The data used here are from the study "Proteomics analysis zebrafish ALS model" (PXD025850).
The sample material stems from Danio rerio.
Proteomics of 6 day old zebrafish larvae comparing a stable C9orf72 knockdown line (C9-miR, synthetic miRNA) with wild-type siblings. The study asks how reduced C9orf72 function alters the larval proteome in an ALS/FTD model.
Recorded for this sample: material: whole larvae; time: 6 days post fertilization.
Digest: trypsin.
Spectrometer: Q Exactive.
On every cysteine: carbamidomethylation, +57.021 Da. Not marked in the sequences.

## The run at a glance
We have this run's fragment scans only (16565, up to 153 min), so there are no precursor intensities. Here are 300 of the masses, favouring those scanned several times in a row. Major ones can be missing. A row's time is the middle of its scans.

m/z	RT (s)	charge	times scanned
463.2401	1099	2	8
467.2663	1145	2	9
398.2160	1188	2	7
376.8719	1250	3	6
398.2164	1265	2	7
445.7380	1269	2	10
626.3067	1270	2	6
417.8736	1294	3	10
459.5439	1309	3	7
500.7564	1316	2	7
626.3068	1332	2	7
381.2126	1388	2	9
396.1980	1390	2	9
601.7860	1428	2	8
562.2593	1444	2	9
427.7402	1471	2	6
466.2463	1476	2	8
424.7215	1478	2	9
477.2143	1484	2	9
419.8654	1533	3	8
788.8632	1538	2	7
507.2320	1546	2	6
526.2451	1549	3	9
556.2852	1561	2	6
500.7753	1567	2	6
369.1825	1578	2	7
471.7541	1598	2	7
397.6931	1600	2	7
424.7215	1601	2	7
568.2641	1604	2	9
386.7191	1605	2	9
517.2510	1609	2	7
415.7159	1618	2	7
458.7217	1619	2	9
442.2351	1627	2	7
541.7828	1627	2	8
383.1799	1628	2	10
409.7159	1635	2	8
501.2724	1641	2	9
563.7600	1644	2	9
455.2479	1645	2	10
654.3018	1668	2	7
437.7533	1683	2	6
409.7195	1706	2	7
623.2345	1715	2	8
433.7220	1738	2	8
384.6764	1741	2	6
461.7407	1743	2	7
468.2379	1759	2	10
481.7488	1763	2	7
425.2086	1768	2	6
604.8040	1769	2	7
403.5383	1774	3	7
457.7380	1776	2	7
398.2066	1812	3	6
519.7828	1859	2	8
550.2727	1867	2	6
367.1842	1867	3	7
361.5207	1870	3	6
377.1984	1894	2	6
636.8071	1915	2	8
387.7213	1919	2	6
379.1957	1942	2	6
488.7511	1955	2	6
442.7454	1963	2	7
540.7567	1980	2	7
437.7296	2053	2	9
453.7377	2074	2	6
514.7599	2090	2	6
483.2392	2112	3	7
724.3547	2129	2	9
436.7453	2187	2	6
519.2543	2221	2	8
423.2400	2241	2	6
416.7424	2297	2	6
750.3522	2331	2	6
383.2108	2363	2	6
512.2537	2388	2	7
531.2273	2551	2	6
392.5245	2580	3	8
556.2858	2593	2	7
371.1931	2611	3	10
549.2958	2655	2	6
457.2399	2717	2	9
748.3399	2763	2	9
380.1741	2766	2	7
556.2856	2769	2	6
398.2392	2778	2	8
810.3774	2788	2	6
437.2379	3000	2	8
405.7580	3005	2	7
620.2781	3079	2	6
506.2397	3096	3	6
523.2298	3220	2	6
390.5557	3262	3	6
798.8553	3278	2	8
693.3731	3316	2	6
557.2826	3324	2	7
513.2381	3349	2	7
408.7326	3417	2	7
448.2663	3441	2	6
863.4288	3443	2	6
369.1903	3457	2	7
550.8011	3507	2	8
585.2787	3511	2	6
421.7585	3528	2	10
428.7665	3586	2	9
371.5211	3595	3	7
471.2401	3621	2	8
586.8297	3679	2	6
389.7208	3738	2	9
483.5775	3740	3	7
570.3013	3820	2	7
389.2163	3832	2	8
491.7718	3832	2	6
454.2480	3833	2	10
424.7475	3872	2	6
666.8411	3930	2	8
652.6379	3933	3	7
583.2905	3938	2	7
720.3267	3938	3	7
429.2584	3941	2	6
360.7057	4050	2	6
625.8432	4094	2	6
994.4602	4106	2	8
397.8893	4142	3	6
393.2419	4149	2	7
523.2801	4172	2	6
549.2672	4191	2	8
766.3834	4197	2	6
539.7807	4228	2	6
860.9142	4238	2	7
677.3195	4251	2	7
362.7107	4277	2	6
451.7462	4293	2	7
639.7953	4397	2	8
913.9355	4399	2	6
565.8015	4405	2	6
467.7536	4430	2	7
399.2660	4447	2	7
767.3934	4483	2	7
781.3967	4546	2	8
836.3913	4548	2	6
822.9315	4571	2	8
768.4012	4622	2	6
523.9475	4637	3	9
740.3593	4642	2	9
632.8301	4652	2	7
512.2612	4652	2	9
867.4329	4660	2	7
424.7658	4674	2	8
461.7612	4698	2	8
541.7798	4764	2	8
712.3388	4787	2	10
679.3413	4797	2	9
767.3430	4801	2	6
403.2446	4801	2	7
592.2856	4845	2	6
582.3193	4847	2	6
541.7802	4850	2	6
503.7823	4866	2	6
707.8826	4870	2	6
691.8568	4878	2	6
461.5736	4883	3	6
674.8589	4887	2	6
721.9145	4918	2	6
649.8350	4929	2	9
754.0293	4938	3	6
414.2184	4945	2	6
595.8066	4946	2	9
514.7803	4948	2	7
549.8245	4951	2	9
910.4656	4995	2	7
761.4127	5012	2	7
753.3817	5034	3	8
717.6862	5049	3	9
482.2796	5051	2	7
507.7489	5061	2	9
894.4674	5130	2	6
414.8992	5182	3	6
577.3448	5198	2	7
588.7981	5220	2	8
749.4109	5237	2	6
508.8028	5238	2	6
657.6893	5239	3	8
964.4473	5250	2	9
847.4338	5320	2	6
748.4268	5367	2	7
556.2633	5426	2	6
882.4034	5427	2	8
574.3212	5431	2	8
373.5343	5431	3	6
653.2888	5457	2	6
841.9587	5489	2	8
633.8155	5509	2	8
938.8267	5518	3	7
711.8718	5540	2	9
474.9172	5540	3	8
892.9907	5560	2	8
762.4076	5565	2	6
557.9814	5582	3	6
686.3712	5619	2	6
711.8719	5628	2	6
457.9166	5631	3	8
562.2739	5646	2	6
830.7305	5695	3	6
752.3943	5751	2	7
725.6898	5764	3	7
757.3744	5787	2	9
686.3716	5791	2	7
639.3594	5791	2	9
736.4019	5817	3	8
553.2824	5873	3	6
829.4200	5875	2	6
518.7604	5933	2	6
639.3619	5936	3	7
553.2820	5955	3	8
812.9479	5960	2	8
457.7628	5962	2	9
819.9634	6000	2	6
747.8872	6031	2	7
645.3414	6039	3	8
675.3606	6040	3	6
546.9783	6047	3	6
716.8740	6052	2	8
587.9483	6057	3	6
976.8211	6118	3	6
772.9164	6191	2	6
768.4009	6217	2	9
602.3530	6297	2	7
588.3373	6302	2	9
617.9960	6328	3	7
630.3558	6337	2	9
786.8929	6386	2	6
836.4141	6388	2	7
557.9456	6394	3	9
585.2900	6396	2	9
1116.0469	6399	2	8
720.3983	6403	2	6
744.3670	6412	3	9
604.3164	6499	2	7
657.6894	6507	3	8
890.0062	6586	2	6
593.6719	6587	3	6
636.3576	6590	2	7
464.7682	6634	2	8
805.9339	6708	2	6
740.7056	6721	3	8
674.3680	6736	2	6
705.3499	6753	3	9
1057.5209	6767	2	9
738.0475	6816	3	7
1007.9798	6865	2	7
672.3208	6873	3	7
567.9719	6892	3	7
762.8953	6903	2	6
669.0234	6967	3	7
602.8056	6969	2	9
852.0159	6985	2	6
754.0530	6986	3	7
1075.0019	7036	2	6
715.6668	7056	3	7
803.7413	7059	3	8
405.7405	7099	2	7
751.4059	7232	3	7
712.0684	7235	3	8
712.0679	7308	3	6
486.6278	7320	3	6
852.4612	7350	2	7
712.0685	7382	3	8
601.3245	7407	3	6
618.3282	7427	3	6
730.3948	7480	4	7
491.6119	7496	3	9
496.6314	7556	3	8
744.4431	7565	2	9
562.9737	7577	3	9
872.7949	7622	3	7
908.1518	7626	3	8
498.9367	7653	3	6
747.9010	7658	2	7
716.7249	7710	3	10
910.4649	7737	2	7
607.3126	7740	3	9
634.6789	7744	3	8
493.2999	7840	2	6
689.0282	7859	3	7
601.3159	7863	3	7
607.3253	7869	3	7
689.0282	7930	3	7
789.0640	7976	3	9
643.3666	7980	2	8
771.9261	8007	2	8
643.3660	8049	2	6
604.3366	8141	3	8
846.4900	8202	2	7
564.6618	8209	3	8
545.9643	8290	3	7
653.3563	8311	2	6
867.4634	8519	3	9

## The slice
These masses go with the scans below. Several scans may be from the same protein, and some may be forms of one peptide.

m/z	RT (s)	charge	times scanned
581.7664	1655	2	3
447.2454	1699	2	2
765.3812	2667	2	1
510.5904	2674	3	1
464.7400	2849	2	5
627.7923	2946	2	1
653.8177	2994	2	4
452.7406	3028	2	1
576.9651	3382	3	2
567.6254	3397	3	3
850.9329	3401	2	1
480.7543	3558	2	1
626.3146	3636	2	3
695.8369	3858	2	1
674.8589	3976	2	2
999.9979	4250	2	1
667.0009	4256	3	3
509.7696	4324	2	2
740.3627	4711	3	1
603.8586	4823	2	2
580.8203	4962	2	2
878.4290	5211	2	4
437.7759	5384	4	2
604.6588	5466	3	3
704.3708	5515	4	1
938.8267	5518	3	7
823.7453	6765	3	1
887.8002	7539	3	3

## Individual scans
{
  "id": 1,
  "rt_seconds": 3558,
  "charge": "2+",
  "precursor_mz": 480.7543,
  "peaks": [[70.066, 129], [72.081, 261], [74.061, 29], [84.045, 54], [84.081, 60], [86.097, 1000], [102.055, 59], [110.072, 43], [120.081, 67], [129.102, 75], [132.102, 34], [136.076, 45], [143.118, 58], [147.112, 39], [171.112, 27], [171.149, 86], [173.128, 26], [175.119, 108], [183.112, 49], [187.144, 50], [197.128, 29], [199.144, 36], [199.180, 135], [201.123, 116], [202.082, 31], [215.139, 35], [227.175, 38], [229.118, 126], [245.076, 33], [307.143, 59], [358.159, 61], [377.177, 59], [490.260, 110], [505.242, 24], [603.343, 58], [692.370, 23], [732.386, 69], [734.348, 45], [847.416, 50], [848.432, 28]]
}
Candidate peptides:
- LDEILSDR [0.99]
Protein: Titin isoform X4 (ttn.1, A0AC58GHI6)
Peak annotations:
175.119  y1 +R
377.177  y3 +SD
490.260  y4 +L
603.343  y5 +I
732.386  y6 +E
847.416  y7 +D
229.118  b2 +LD
358.159  b3 +E
201.123  a2
199.180  internal IL-CO
227.175  internal IL
245.076  internal DE
84.045  imm. E-H2O
86.097  imm. L/I
102.055  imm. E

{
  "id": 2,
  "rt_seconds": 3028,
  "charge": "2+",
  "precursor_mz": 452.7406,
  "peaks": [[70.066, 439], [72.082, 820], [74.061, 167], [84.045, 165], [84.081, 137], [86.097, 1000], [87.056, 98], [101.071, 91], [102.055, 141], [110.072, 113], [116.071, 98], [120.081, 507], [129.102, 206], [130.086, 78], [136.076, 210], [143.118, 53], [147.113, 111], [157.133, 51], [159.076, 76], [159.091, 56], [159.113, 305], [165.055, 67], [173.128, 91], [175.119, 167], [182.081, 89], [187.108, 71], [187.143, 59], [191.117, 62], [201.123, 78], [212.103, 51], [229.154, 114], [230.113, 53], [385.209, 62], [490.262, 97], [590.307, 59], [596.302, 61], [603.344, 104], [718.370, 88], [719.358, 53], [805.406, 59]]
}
Candidate peptides:
- VSDISIDR [0.99]
Protein: Titin isoform X4 (ttn.1, A0AC58GHI6)
Peak annotations:
175.119  y1 +R
490.262  y4 +SID
603.344  y5 +I
718.370  y6 +D
805.406  y7 +S
187.108  b2 +VS
159.113  a2
173.128  internal IS-CO
201.123  internal IS
72.082  imm. V
86.097  imm. L/I

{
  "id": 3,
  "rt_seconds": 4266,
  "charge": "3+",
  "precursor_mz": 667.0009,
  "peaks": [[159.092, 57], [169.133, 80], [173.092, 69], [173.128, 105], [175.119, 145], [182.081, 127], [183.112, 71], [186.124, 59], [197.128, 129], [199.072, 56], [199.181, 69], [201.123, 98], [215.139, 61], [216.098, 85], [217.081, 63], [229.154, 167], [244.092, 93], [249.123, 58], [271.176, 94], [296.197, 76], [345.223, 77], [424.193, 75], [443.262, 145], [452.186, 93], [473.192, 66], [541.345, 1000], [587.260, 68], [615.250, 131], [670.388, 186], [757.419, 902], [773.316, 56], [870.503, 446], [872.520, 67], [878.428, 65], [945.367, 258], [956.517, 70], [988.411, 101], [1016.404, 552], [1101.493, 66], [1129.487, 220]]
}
Candidate peptides:
- AENHYGTGDAIISEPVVAR [0.99]
Protein: Titin isoform X4 (ttn.1, A0AC58GHI6)
Peak annotations:
175.119  y1 +R
345.223  y3 +VA
541.345  y5 +PV
271.176  y5++
670.388  y6 +E
757.419  y7 +S
870.503  y8 +I
452.186  b4
615.250  b5 +Y
773.316  b7 +GT
945.367  b9 +GD
473.192  b9++
1016.404  b10 +A
1129.487  b11 +I
173.092  a2
424.193  a4
587.260  a5
988.411  a10
1101.493  a11
169.133  internal PV-CO
173.128  internal IS-CO
183.112  internal IS-H2O
197.128  internal PV
199.072  internal SE-H2O
201.123  internal IS
216.098  internal GTG
217.081  internal SE
244.092  internal EN
296.197  internal PVV

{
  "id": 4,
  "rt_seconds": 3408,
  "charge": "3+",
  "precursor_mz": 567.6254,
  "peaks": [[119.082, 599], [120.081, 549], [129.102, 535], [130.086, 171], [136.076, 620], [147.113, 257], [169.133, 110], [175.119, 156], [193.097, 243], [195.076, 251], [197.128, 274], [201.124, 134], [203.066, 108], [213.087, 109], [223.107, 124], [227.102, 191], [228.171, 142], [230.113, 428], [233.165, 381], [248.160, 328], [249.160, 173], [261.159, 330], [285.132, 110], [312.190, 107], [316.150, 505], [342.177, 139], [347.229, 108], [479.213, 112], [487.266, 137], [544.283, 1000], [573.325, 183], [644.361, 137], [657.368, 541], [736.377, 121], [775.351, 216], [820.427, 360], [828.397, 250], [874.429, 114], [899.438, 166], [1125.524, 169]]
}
Candidate peptides:
- TQFSRPGAPDAPEVTK [0.90]
Protein: Titin isoform X4 (ttn.1, A0AC58GHI6)
Peak annotations:
147.113  y1 +K
248.160  y2 +T
347.229  y3 +V
573.325  y5 +PE
644.361  y6 +A
736.377  y14++
230.113  b2 +TQ
129.102  y1-H2O
130.086  y1-NH3
213.087  b2-NH3
828.397  b8-NH3
120.081  imm. F

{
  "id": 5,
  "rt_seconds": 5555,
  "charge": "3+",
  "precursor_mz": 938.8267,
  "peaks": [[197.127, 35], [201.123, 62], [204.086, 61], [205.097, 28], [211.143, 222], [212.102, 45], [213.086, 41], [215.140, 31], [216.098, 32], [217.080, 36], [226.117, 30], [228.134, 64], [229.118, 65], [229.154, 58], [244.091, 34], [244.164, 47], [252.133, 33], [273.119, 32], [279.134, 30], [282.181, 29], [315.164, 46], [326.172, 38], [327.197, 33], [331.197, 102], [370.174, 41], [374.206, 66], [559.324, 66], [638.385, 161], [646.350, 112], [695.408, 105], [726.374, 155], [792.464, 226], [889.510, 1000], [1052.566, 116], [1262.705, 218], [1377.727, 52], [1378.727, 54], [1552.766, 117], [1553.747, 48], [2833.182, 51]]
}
Candidate peptides:
- AGLGKPSDPSNAASALDPLYPPGPPISPK [0.90]
Protein: Titin isoform X4 (ttn.1, A0AC58GHI6)
Peak annotations:
244.164  y2 +PK
331.197  y3 +S
638.385  y6 +PPI
695.408  y7 +G
792.464  y8 +P
889.510  y9 +P
1052.566  y10 +Y
1262.705  y12 +PL
1377.727  y13 +D
726.374  b8
1552.766  b17
201.123  internal IS
211.143  internal PL
213.086  internal DP
228.134  internal GLG
229.118  internal LD
252.133  internal PPG
273.119  internal SNA
326.172  internal LDP
374.206  internal PLY
559.324  internal PPGPPI
1378.727  y13 iso1

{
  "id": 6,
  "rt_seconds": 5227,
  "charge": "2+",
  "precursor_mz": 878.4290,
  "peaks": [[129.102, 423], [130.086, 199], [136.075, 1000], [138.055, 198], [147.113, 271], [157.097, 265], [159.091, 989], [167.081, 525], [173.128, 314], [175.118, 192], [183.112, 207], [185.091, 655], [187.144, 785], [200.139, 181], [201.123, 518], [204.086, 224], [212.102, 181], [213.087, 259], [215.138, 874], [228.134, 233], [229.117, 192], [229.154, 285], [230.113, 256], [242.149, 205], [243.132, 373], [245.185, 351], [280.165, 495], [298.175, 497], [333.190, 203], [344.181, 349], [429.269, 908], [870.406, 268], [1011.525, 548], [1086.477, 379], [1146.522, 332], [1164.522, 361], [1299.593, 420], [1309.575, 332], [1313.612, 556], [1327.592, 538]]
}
Candidate peptides:
- TLEVGGLSEGAQYEFR [0.90]
Protein: Titin isoform X4 (ttn.1, A0AC58GHI6)
Peak annotations:
175.118  y1 +R
870.406  y7
1086.477  y9 +SE
1313.612  y12 +GGL
215.138  b2 +TL
344.181  b3 +E
187.144  a2
228.134  internal GGL
136.075  imm. Y

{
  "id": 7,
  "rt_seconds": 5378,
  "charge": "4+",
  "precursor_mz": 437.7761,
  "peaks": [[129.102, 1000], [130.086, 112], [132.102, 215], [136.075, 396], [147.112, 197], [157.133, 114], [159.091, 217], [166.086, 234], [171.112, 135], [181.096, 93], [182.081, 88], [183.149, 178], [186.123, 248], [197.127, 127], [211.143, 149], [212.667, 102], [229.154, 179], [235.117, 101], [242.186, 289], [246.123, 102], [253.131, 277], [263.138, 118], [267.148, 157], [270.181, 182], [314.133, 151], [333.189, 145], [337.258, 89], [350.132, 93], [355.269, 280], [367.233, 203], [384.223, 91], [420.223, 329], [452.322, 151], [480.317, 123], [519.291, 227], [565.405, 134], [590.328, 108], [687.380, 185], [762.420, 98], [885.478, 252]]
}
Candidate peptides:
- LKIPIIGKPTPAVSWK [0.99]
Protein: Titin isoform X4 (ttn.1, A0AC58GHI6)
Peak annotations:
147.112  y1 +K
333.189  y2 +W
420.223  y3 +S
519.291  y4 +V
590.328  y5 +A
687.380  y6 +P
885.478  y8 +PT
242.186  b2 +LK
355.269  b3 +I
452.322  b4 +P
565.405  b5 +I
129.102  y1-H2O
130.086  y1-NH3
337.258  b3-H2O
384.223  internal GKPT
159.091  imm. W

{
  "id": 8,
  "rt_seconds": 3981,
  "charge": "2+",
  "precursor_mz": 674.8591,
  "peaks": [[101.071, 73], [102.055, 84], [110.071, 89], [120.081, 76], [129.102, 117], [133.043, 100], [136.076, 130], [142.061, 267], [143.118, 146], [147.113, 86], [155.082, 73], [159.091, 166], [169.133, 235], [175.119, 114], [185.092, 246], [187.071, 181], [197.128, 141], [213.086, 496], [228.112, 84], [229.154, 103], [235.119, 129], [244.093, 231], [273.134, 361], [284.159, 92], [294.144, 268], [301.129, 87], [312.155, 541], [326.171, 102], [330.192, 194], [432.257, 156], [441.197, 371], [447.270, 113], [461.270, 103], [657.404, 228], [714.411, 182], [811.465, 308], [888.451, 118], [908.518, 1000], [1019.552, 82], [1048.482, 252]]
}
Candidate peptides:
- DPVEPPGPVSNLK [0.99]
Protein: Titin isoform X4 (ttn.1, A0AC58GHI6)
Peak annotations:
147.113  y1 +K
461.270  y4 +SNL
714.411  y7 +GPV
811.465  y8 +P
908.518  y9 +P
213.086  b2 +DP
312.155  b3 +V
441.197  b4 +E
888.451  b9
129.102  y1-H2O
1019.552  y10-H2O
294.144  b3-H2O
185.092  a2
284.159  a3
155.082  internal PG
169.133  internal PV-CO
197.128  internal PV
326.171  internal PVE
102.055  imm. E

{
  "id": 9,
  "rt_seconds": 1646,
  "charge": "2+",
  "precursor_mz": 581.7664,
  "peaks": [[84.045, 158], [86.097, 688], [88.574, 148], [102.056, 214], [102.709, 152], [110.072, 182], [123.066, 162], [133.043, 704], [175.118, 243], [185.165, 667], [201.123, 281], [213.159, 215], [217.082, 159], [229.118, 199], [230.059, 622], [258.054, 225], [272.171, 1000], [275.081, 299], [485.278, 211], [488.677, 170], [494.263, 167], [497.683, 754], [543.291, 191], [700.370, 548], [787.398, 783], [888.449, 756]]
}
Candidate peptides:
- CNTSSQNVPR [0.99]
Protein: Titin isoform X4 (ttn.1, A0AC58GHI6)
Peak annotations:
175.118  y1 +R
272.171  y2 +P
485.278  y4 +NV
700.370  y6 +SQ
787.398  y7 +S
888.449  y8 +T
275.081  b2 +CN
258.054  b2-NH3
133.043  a1
84.045  imm. Q-NH3

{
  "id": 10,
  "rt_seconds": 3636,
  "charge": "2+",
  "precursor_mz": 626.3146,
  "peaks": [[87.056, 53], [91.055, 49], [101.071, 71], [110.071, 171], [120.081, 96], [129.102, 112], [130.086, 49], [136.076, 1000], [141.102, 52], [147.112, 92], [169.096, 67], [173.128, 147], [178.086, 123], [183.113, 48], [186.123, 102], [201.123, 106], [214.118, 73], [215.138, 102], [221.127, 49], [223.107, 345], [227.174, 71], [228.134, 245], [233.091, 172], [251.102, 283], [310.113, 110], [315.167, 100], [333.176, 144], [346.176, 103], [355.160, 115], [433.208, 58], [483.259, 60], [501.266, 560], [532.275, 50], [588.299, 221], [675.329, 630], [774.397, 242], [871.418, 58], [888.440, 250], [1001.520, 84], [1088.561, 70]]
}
Candidate peptides:
- YSLNVSSPAGEK [0.99]
Protein: Titin isoform X4 (ttn.1, A0AC58GHI6)
Peak annotations:
147.112  y1 +K
333.176  y3 +GE
501.266  y5 +PA
588.299  y6 +S
675.329  y7 +S
774.397  y8 +V
888.440  y9 +N
1001.520  y10 +L
1088.561  y11 +S
251.102  b2 +YS
129.102  y1-H2O
130.086  y1-NH3
315.167  y3-H2O
483.259  y5-H2O
871.418  y9-NH3
233.091  b2-H2O
346.176  b3-H2O
223.107  a2
141.102  internal PA-CO
169.096  internal PA
173.128  internal SL-CO
183.113  internal SL-H2O
186.123  internal NV-CO
201.123  internal SL
214.118  internal NV
228.134  internal LN
355.160  internal PAGE
87.056  imm. N
136.076  imm. Y

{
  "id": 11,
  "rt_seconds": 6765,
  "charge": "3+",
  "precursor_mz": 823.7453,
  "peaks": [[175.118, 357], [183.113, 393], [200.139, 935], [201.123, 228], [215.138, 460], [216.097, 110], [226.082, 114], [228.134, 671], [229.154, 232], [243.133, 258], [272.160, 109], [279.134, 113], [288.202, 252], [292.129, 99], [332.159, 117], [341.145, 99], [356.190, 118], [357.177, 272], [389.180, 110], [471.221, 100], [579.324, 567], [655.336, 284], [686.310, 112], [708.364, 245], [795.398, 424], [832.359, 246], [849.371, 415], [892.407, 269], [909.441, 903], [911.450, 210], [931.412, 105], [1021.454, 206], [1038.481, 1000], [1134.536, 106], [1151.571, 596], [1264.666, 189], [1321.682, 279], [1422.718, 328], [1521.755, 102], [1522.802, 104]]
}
Candidate peptides:
- NLQDTNYVVTGLLENSEYQLR [0.99]
Protein: Titin isoform X4 (ttn.1, A0AC58GHI6)
Peak annotations:
175.118  y1 +R
288.202  y2 +L
579.324  y4 +YQ
708.364  y5 +E
795.398  y6 +S
909.441  y7 +N
1038.481  y8 +E
1151.571  y9 +L
1321.682  y11 +GL
1422.718  y12 +T
228.134  b2 +NL
356.190  b3 +Q
471.221  b4 +D
686.310  b6 +TN
849.371  b7 +Y
892.407  y7-NH3
1021.454  y8-NH3
1134.536  y9-NH3
931.412  b8-NH3
200.139  a2
183.113  internal VT-H2O
201.123  internal VT
215.138  internal LE-CO
216.097  internal TN
243.133  internal LE
272.160  internal TGL
292.129  internal YQ
357.177  internal LQD

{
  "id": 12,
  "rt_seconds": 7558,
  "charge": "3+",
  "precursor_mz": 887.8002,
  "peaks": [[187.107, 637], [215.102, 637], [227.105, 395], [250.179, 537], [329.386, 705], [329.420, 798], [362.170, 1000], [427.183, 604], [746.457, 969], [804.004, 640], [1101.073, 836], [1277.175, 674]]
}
Candidate peptides:
- DVFVTPEAELDAELKDTLVLTAGSK [0.60]
Protein: Titin isoform X4 (ttn.1, A0AC58GHI6), if the peptide is right
Peak annotations:
1101.073  y21++
215.102  b2 +DV
362.170  b3 +F
187.107  a2
427.183  internal PEAE

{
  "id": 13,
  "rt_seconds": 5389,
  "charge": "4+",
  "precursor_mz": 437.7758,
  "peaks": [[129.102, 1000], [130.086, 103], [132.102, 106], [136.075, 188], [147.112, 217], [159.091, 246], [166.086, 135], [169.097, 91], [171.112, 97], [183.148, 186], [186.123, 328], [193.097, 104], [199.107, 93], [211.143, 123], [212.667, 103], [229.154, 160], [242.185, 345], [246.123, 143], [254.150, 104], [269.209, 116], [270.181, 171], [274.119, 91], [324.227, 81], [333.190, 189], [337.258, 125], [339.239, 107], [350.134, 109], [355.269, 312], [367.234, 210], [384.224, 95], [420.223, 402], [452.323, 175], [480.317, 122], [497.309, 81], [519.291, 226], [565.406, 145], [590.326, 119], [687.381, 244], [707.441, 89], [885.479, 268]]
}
The same precursor as scan 7 and at about the same time. Recurring here: scan 7's b5, y1, y2, y3, y4, y5, y6 and y8.
Candidate peptides:
- LKIPIIGKPTPAVSWK [0.99]
Protein: Titin isoform X4 (ttn.1, A0AC58GHI6)
Peak annotations:
147.112  y1 +K
333.190  y2 +W
420.223  y3 +S
519.291  y4 +V
590.326  y5 +A
687.381  y6 +P
885.479  y8 +PT
242.185  b2 +LK
355.269  b3 +I
452.323  b4 +P
565.406  b5 +I
129.102  y1-H2O
130.086  y1-NH3
337.258  b3-H2O
169.097  internal PA
171.112  internal IG
183.148  internal IP-CO
186.123  internal GK
199.107  internal PT
211.143  internal IP
246.123  internal SW-CO
274.119  internal SW
324.227  internal IPI
339.239  internal KIP
384.224  internal GKPT
159.091  imm. W

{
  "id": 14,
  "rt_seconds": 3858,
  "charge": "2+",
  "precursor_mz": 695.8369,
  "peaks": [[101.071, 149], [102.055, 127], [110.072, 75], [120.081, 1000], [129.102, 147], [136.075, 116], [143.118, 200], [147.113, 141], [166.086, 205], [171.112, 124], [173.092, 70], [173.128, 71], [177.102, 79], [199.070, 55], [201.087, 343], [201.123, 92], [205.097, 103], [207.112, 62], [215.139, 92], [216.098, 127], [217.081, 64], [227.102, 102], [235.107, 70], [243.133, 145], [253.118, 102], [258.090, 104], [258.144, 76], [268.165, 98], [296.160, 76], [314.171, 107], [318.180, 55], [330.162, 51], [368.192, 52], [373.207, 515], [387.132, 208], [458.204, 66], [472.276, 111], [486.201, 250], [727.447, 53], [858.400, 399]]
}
Candidate peptides:
- IGFSQPCEVPEK [0.99]
Protein: Titin isoform X4 (ttn.1, A0AC58GHI6)
Peak annotations:
147.113  y1 +K
373.207  y3 +PE
472.276  y4 +V
858.400  y7 +PCE
171.112  b2 +IG
318.180  b3 +F
129.102  y1-H2O
258.144  y2-H2O
143.118  a2
177.102  internal GF-CO
205.097  internal GF
207.112  internal FS-CO
216.098  internal SQ
227.102  internal PE
235.107  internal FS
258.090  internal PC
387.132  internal PCE
486.201  internal PCEV
101.071  imm. Q
102.055  imm. E
120.081  imm. F

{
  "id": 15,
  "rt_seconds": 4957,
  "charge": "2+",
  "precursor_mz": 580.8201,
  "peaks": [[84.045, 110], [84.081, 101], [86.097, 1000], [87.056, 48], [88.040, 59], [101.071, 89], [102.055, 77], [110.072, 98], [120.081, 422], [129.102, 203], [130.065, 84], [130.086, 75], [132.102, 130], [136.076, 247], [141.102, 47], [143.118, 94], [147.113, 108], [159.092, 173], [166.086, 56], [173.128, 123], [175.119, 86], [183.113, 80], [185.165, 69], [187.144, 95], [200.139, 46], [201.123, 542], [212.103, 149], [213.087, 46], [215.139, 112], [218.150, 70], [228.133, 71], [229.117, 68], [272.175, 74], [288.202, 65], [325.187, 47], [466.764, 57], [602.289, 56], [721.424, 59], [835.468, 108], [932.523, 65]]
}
Candidate peptides:
- DLPNLNYIAK [0.99]
Protein: Titin isoform X4 (ttn.1, A0AC58GHI6)
Peak annotations:
147.113  y1 +K
218.150  y2 +A
721.424  y6
835.468  y7 +N
932.523  y8 +P
466.764  y8++
229.117  b2 +DL
129.102  y1-H2O
130.086  y1-NH3
200.139  y2-H2O
88.040  a1
201.123  a2
212.103  internal PN
228.133  internal NL
325.187  internal LPN
602.289  internal PNLNY
84.081  imm. K-NH3
86.097  imm. L/I
87.056  imm. N
136.076  imm. Y

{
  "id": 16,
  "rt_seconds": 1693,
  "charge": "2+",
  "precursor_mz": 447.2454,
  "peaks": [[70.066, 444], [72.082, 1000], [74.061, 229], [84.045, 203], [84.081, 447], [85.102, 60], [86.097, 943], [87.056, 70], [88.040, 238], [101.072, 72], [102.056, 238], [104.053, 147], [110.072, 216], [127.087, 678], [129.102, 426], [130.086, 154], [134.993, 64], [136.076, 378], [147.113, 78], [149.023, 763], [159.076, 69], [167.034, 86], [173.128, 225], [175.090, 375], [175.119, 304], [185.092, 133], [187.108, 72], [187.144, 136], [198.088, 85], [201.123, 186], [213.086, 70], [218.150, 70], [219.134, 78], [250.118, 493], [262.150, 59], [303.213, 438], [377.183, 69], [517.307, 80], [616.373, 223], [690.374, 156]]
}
Candidate peptides:
- NYVVDKR [0.90]
Protein: Titin isoform X4 (ttn.1, A0AC58GHI6)
Peak annotations:
175.119  y1 +R
303.213  y2 +K
517.307  y4 +VD
616.373  y5 +V
377.183  b3 +NYV
87.056  a1
250.118  a2
72.082  imm. V
84.081  imm. K-NH3
88.040  imm. D
136.076  imm. Y

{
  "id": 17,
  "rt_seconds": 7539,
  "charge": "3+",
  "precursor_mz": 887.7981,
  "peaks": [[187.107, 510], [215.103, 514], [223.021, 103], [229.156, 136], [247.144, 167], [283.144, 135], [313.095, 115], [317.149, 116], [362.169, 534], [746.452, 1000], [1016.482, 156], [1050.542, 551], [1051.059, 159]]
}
Candidate peptides:
- DVFVTPEAELDAELKDTLVLTAGSK [0.60]
Protein: Titin isoform X4 (ttn.1, A0AC58GHI6), if the peptide is right
Peak annotations:
1050.542  y20++
215.103  b2 +DV
362.169  b3 +F
187.107  a2
247.144  internal VF

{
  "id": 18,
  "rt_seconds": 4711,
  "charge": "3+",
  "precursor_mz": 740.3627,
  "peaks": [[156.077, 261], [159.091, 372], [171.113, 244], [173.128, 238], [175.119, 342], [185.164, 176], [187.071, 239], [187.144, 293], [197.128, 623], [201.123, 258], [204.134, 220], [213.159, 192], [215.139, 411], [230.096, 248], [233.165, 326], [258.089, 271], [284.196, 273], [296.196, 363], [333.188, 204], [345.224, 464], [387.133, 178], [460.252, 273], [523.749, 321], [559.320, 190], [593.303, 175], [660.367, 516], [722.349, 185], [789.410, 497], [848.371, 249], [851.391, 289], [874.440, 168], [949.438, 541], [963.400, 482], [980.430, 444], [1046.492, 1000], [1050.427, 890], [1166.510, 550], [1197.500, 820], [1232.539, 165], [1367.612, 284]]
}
Candidate peptides:
- VLAQNQYGIGEPCETVDAVR [0.99]
Protein: Titin isoform X4 (ttn.1, A0AC58GHI6)
Peak annotations:
175.119  y1 +R
345.224  y3 +AV
460.252  y4 +D
559.320  y5 +V
660.367  y6 +T
789.410  y7 +E
949.438  y8 +C
1046.492  y9 +P
523.749  y9++
213.159  b2 +VL
284.196  b3 +A
874.440  b8
185.164  a2
387.133  internal EPC
Another precursor seems to contribute: ITVWEEENFQGK/2 at m/z 740.36, with y2 204.134, b2 215.139, y5 593.303, y6 722.349, y7 851.391, y8 980.430, y9 1166.510

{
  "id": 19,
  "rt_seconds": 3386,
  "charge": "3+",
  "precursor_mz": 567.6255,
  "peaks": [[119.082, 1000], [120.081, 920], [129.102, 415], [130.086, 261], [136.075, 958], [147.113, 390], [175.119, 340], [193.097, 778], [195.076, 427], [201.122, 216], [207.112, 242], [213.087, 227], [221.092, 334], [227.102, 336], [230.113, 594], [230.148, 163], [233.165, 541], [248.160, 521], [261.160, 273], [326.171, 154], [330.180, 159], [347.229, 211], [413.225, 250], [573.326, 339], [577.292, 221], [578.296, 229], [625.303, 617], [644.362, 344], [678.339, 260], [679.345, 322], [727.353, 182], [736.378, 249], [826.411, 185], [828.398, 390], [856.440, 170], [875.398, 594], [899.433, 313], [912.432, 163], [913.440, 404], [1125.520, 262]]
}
The same precursor as scan 4 and at about the same time. The peaks in common include that scan's b2, y1, y2, y3, y5, y6 and y14++.
Candidate peptides:
- TQFSRPGAPDAPEVTK [0.90]
Protein: Titin isoform X4 (ttn.1, A0AC58GHI6)
Peak annotations:
147.113  y1 +K
248.160  y2 +T
347.229  y3 +V
573.326  y5 +PE
644.362  y6 +A
856.440  y8 +PD
736.378  y14++
230.113  b2 +TQ
727.353  b14++
129.102  y1-H2O
130.086  y1-NH3
230.148  y2-H2O
213.087  b2-NH3
828.398  b8-NH3
326.171  internal PEV
120.081  imm. F

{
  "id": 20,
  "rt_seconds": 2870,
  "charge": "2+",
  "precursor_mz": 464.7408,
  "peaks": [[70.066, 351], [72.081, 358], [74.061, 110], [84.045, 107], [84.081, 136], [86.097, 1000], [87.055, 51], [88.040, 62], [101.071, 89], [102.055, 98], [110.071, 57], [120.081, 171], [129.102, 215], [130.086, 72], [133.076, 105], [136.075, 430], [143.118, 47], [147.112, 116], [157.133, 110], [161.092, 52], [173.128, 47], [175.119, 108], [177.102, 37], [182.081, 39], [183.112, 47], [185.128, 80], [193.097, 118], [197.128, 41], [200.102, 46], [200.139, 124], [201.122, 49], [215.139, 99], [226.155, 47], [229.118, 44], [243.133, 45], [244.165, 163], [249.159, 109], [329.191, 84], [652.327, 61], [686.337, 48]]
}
Candidate peptides:
- IEDLEPGR [0.90]
Protein: Titin isoform X4 (ttn.1, A0AC58GHI6)
Peak annotations:
175.119  y1 +R
329.191  y3 +PG
686.337  y6 +DLE
243.133  b2 +IE
215.139  a2
70.066  imm. P
84.045  imm. E-H2O
86.097  imm. L/I
88.040  imm. D
102.055  imm. E

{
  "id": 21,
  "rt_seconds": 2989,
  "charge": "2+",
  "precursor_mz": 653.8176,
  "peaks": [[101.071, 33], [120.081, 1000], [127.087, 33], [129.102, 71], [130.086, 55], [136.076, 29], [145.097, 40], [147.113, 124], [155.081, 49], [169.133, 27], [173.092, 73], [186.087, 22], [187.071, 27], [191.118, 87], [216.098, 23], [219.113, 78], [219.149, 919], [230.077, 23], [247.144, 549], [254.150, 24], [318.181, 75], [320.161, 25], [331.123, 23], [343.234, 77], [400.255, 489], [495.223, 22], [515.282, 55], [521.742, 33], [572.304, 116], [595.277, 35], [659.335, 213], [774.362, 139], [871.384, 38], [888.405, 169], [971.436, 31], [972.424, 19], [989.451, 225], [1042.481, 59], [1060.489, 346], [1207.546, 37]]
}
Candidate peptides:
- VFATNDSGDGPVK [0.99]
Protein: Titin isoform X4 (ttn.1, A0AC58GHI6)
Peak annotations:
147.113  y1 +K
343.234  y3 +PV
400.255  y4 +G
515.282  y5 +D
572.304  y6 +G
659.335  y7 +S
774.362  y8 +D
888.405  y9 +N
989.451  y10 +T
1060.489  y11 +A
1207.546  y12 +F
247.144  b2 +VF
318.181  b3 +A
129.102  y1-H2O
130.086  y1-NH3
871.384  y9-NH3
971.436  y10-H2O
972.424  y10-NH3
1042.481  y11-H2O
521.742  y11-H2O++
595.277  y12-H2O++
219.149  a2
127.087  internal GP-CO
145.097  internal AT-CO
155.081  internal GP
173.092  internal AT
191.118  internal FA-CO
216.098  internal TN
219.113  internal FA
230.077  internal ND
254.150  internal GPV
320.161  internal FAT
331.123  internal TND
120.081  imm. F

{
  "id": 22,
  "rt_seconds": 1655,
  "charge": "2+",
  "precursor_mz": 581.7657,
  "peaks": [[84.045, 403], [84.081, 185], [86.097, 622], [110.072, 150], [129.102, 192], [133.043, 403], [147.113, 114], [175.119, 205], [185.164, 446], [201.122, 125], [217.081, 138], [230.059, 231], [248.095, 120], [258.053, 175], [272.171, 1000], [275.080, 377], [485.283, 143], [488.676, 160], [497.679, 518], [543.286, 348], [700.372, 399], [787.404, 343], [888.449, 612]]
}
The same precursor as scan 9 and at about the same time. Shared peaks include that scan's b2, y1, y2, y4, y6, y7 and y8.
Candidate peptides:
- CNTSSQNVPR [0.99]
Protein: Titin isoform X4 (ttn.1, A0AC58GHI6)
Peak annotations:
175.119  y1 +R
272.171  y2 +P
485.283  y4 +NV
700.372  y6 +SQ
787.404  y7 +S
888.449  y8 +T
275.080  b2 +CN
258.053  b2-NH3
133.043  a1
84.045  imm. Q-NH3

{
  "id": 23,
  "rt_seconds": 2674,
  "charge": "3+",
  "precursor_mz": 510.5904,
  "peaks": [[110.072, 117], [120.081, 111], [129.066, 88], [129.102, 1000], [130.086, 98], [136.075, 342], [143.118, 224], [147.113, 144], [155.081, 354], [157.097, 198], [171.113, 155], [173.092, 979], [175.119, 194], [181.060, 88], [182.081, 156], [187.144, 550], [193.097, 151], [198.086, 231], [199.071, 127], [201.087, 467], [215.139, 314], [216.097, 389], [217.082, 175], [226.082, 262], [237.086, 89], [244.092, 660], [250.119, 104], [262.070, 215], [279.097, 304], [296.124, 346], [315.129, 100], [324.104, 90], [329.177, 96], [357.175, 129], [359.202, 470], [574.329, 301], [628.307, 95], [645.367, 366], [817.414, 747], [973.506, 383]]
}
Candidate peptides:
- AENEIGVGDASKPSR [0.99]
Protein: Titin isoform X4 (ttn.1, A0AC58GHI6)
Peak annotations:
175.119  y1 +R
359.202  y3 +PS
574.329  y5 +SK
645.367  y6 +A
817.414  y8 +GD
973.506  y10 +GV
201.087  b2 +AE
315.129  b3 +N
173.092  a2
244.092  internal GDA
357.175  internal NEI

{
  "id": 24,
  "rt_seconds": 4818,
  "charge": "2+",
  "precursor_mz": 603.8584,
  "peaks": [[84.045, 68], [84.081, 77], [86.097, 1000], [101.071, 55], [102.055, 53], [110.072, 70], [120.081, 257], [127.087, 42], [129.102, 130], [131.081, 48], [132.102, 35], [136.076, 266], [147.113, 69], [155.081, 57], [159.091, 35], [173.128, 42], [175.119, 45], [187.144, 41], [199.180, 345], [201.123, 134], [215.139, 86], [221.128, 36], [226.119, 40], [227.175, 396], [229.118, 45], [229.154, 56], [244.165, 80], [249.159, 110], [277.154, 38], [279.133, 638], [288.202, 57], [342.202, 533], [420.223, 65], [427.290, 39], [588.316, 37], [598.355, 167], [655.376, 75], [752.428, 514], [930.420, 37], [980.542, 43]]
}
Candidate peptides:
- ILDIPGPPASVK [0.99]
Protein: Titin isoform X4 (ttn.1, A0AC58GHI6)
Peak annotations:
147.113  y1 +K
598.355  y6
655.376  y7 +G
752.428  y8 +P
980.542  y10 +DI
227.175  b2 +IL
342.202  b3 +D
129.102  y1-H2O
229.154  y2-NH3
199.180  a2
127.087  internal PG-CO
155.081  internal PG
201.123  internal LD-CO
229.118  internal LD
420.223  internal PGPPA
84.081  imm. K-NH3
86.097  imm. L/I

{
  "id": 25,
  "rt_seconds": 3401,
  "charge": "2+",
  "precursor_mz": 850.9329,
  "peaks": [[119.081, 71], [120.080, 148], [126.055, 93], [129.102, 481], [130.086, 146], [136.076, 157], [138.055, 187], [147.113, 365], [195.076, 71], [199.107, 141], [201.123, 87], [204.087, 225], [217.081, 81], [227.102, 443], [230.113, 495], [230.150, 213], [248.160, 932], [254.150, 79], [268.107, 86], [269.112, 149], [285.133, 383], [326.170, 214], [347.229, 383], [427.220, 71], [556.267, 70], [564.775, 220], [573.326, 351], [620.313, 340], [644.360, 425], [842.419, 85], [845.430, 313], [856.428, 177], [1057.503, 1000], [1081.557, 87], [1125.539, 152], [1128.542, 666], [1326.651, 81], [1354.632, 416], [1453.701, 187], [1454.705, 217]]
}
Same neutral mass as scan 4, in a different charge state and at about the same time. Recurring here: that scan's b2, y1, y2, y3, y5 and y6.
Candidate peptides:
- TQFSRPGAPDAPEVTK [0.99]
Protein: Titin isoform X4 (ttn.1, A0AC58GHI6)
Peak annotations:
147.113  y1 +K
248.160  y2 +T
347.229  y3 +V
573.326  y5 +PE
644.360  y6 +A
1081.557  y11
230.113  b2 +TQ
620.313  b5 +FSR
845.430  b8 +PGA
1057.503  b10 +PD
1128.542  b11 +A
564.775  b11++
1354.632  b13 +PE
1453.701  b14 +V
129.102  y1-H2O
130.086  y1-NH3
230.150  y2-H2O
556.267  b11-NH3++
842.419  precursor-NH3++
199.107  internal PE-CO
201.123  internal VT
227.102  internal PE
326.170  internal PEV
427.220  internal PEVT
120.080  imm. F
1454.705  b14 iso1

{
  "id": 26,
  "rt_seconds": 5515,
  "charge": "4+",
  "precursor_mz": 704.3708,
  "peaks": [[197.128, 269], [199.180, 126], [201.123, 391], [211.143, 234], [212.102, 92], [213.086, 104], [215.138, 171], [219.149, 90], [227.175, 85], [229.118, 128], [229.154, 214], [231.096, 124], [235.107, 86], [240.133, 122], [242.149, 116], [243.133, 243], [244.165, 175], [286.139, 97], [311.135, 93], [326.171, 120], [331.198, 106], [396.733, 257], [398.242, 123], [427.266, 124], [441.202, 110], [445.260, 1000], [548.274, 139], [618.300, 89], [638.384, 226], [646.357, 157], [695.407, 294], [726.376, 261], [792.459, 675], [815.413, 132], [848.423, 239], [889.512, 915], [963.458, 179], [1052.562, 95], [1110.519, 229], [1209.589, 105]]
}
The same neutral mass as scan 5, in a different charge state. Shared peaks include scan 5's b8, y2, y3, y6, y7, y8 and y9.
Candidate peptides:
- AGLGKPSDPSNAASALDPLYPPGPPISPK [0.90]
Protein: Titin isoform X4 (ttn.1, A0AC58GHI6)
Peak annotations:
244.165  y2 +PK
331.198  y3 +S
638.384  y6 +PPI
695.407  y7 +G
792.459  y8 +P
396.733  y8++
889.512  y9 +P
445.260  y9++
242.149  b3 +AGL
427.266  b5 +GK
726.376  b8 +PSD
548.274  b12++
618.300  b14-H2O++
201.123  internal IS
211.143  internal PL
213.086  internal DP
229.118  internal LD
326.171  internal LDP

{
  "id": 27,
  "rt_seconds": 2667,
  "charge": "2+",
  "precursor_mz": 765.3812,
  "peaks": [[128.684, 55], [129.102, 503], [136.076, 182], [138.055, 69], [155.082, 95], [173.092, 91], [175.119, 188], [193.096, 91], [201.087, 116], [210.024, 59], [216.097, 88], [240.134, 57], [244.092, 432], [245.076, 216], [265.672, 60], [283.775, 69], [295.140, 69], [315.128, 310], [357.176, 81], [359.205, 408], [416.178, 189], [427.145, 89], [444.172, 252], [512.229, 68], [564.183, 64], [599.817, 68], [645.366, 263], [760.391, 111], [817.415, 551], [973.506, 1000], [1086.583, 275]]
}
The same neutral mass as scan 23, in a different charge state and at about the same time. The peaks in common include that scan's b2, b3, y1, y3, y6, y8 and y10.
Candidate peptides:
- AENEIGVGDASKPSR [0.99]
Protein: Titin isoform X4 (ttn.1, A0AC58GHI6)
Peak annotations:
175.119  y1 +R
359.205  y3 +PS
645.366  y6 +ASK
760.391  y7 +D
817.415  y8 +G
973.506  y10 +GV
1086.583  y11 +I
201.087  b2 +AE
315.128  b3 +N
444.172  b4 +E
427.145  b4-NH3
173.092  a2
416.178  a4
216.097  internal EN-CO
244.092  internal EN
357.176  internal NEI

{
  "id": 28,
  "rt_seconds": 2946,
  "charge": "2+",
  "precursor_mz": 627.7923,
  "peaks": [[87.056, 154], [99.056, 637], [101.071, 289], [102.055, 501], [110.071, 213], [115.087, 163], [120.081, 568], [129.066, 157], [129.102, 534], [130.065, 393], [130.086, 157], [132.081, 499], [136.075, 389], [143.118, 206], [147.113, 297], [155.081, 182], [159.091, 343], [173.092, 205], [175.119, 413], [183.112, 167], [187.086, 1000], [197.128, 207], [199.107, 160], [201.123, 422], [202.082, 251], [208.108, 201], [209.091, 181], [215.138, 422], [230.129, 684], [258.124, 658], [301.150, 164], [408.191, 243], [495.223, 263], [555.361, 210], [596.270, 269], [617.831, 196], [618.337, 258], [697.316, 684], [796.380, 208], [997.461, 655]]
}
Candidate peptides:
- AWSNVTTSCTK [0.99]
Protein: Titin isoform X4 (ttn.1, A0AC58GHI6)
Peak annotations:
147.113  y1 +K
408.191  y3 +CT
495.223  y4 +S
596.270  y5 +T
697.316  y6 +T
796.380  y7 +V
997.461  y9 +SN
258.124  b2 +AW
129.102  y1-H2O
130.086  y1-NH3
230.129  a2
301.150  internal SNV
87.056  imm. N
159.091  imm. W

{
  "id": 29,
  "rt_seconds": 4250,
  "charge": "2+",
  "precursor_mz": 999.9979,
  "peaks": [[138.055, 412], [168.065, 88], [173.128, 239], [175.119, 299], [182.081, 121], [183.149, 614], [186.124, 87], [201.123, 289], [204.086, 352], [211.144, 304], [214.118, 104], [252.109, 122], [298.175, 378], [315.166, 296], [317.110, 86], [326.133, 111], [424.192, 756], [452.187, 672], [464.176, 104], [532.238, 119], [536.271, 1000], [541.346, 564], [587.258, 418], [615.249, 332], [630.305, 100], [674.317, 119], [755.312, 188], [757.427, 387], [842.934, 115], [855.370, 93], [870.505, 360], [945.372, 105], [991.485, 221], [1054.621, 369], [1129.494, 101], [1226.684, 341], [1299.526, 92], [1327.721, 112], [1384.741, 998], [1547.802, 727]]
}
Same neutral mass as scan 3, in a different charge state and at about the same time. Shared peaks include that scan's b4, b5, b9, b11, y1, y5, y7 and y8.
Candidate peptides:
- AENHYGTGDAIISEPVVAR [0.99]
Protein: Titin isoform X4 (ttn.1, A0AC58GHI6)
Peak annotations:
175.119  y1 +R
541.346  y5
757.427  y7 +SE
870.505  y8 +I
1054.621  y10 +AI
1226.684  y12 +GD
1327.721  y13 +T
1384.741  y14 +G
1547.802  y15 +Y
842.934  y16++ +H
452.187  b4
615.249  b5 +Y
945.372  b9
1129.494  b11 +AI
755.312  b7-H2O
464.176  b9-H2O++
424.192  a4
587.258  a5
991.485  precursor-NH3++
173.128  internal IS-CO
201.123  internal IS
252.109  internal NH

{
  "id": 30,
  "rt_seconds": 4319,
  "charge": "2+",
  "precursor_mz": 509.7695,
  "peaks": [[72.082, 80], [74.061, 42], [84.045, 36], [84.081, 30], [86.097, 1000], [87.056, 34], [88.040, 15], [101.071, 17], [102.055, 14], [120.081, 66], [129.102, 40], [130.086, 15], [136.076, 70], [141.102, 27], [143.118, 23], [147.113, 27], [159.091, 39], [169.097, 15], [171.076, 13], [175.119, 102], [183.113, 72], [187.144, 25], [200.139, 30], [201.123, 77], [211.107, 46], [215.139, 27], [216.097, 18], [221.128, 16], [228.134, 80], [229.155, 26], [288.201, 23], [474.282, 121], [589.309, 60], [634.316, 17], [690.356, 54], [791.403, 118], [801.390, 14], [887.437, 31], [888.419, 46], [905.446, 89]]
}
Candidate peptides:
- INTTDWIR [0.99]
Protein: Titin isoform X4 (ttn.1, A0AC58GHI6)
Peak annotations:
175.119  y1 +R
288.201  y2 +I
474.282  y3 +W
589.309  y4 +D
690.356  y5 +T
791.403  y6 +T
905.446  y7 +N
228.134  b2 +IN
887.437  y7-H2O
888.419  y7-NH3
211.107  b2-NH3
200.139  a2
216.097  internal NT
74.061  imm. T
86.097  imm. L/I
87.056  imm. N
88.040  imm. D
159.091  imm. W

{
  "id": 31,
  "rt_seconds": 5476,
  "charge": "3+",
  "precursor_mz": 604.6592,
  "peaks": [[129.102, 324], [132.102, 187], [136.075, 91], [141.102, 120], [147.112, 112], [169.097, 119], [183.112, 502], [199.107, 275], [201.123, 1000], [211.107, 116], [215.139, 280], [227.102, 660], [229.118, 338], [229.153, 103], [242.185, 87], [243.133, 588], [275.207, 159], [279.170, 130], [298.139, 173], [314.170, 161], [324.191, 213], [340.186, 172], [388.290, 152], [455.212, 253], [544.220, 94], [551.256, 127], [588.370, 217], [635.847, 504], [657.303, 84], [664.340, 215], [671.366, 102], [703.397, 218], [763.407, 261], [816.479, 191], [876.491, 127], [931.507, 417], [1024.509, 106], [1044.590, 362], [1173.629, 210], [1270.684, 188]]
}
Candidate peptides:
- EVLEAPEIDLDAELKK [0.99]
Protein: Titin isoform X4 (ttn.1, A0AC58GHI6)
Peak annotations:
147.112  y1 +K
275.207  y2 +K
388.290  y3 +L
588.370  y5 +AE
703.397  y6 +D
816.479  y7 +L
931.507  y8 +D
1044.590  y9 +I
1173.629  y10 +E
1270.684  y11 +P
635.847  y11++
671.366  y12++ +A
229.118  b2 +EV
129.102  y1-H2O
211.107  b2-H2O
324.191  b3-H2O
201.123  a2
141.102  internal AP-CO
169.097  internal AP
199.107  internal PE-CO
215.139  internal LE-CO
227.102  internal PE
242.185  internal LK
243.133  internal LE
298.139  internal EAP
314.170  internal LEA
340.186  internal PEI
455.212  internal PEID

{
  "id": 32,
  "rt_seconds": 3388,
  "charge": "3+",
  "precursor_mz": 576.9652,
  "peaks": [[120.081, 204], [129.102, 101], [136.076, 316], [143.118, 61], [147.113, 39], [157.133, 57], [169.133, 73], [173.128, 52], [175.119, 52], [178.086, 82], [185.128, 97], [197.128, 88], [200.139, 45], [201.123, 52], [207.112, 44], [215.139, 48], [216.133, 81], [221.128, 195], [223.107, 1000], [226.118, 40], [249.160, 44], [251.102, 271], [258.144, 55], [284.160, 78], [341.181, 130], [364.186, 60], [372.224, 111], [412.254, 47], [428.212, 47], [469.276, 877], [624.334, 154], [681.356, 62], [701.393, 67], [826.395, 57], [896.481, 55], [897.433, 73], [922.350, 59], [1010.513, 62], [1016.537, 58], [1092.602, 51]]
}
Candidate peptides:
- SYLASDPVSKPDPPQK [0.99]
Protein: Titin isoform X4 (ttn.1, A0AC58GHI6)
Peak annotations:
147.113  y1 +K
372.224  y3 +PQ
469.276  y4 +P
681.356  y6 +PD
341.181  y6++
896.481  y8 +SK
1092.602  y10 +PV
251.102  b2 +SY
364.186  b3 +L
129.102  y1-H2O
258.144  y2-NH3
223.107  a2
157.133  internal LA-CO
169.133  internal PV-CO
185.128  internal LA
197.128  internal PV
216.133  internal SK
226.118  internal PQ
284.160  internal PVS
412.254  internal PVSK
428.212  internal SKPD
624.334  internal PVSKPD
136.076  imm. Y

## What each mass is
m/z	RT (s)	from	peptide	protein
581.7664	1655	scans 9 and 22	CNTSSQNVPR	ttn.1
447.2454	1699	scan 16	NYVVDKR	ttn.1
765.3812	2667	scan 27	AENEIGVGDASKPSR	ttn.1
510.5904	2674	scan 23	AENEIGVGDASKPSR	ttn.1
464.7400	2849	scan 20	IEDLEPGR	ttn.1
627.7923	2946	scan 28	AWSNVTTSCTK	ttn.1
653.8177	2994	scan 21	VFATNDSGDGPVK	ttn.1
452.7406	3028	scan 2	VSDISIDR	ttn.1
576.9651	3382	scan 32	SYLASDPVSKPDPPQK	ttn.1
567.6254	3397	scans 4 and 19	TQFSRPGAPDAPEVTK	ttn.1
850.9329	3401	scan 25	TQFSRPGAPDAPEVTK	ttn.1
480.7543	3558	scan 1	LDEILSDR	ttn.1
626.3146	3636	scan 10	YSLNVSSPAGEK	ttn.1
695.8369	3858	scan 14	IGFSQPCEVPEK	ttn.1
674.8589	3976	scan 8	DPVEPPGPVSNLK	ttn.1
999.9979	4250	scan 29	AENHYGTGDAIISEPVVAR	ttn.1
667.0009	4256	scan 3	AENHYGTGDAIISEPVVAR	ttn.1
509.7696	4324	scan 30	INTTDWIR	ttn.1
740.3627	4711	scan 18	VLAQNQYGIGEPCETVDAVR	ttn.1
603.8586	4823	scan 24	ILDIPGPPASVK	ttn.1
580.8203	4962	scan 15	DLPNLNYIAK	ttn.1
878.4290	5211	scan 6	TLEVGGLSEGAQYEFR	ttn.1
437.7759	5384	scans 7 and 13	LKIPIIGKPTPAVSWK	ttn.1
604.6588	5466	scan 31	EVLEAPEIDLDAELKK	ttn.1
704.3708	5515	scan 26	AGLGKPSDPSNAASALDPLYPPGPPISPK	ttn.1
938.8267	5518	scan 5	AGLGKPSDPSNAASALDPLYPPGPPISPK	ttn.1
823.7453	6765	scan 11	NLQDTNYVVTGLLENSEYQLR	ttn.1
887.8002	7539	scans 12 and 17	DVFVTPEAELDAELKDTLVLTAGSK (uncertain)	ttn.1, if the peptide is right

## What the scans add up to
- Scans 1, 2, 3, 4, 5, 6, 7, 8, 9, 10, 11, 13, 14, 15, 16, 18, 19, 20, 21, 22, 23, 24, 25, 26, 27, 28, 29, 30, 31 and 32: 23 peptides of Titin isoform X4 (ttn.1, A0AC58GHI6). These scans cover residues 12551-12558, 12637-12652, 12718-12732, 12738-12750, 12845-12860, 12922-12933, 13035-13050, 13525-13534, 13671-13690, 13708-13714, 13752-13770, 13834-13849, 13856-13884, 13918-13925, 13931-13951, 13958-13969, 14120-14130, 14135-14142, 14148-14167, 14243-14255, 14274-14283 and 14290-14305 of its 27519 residues. Scans 12 and 17 may belong here too.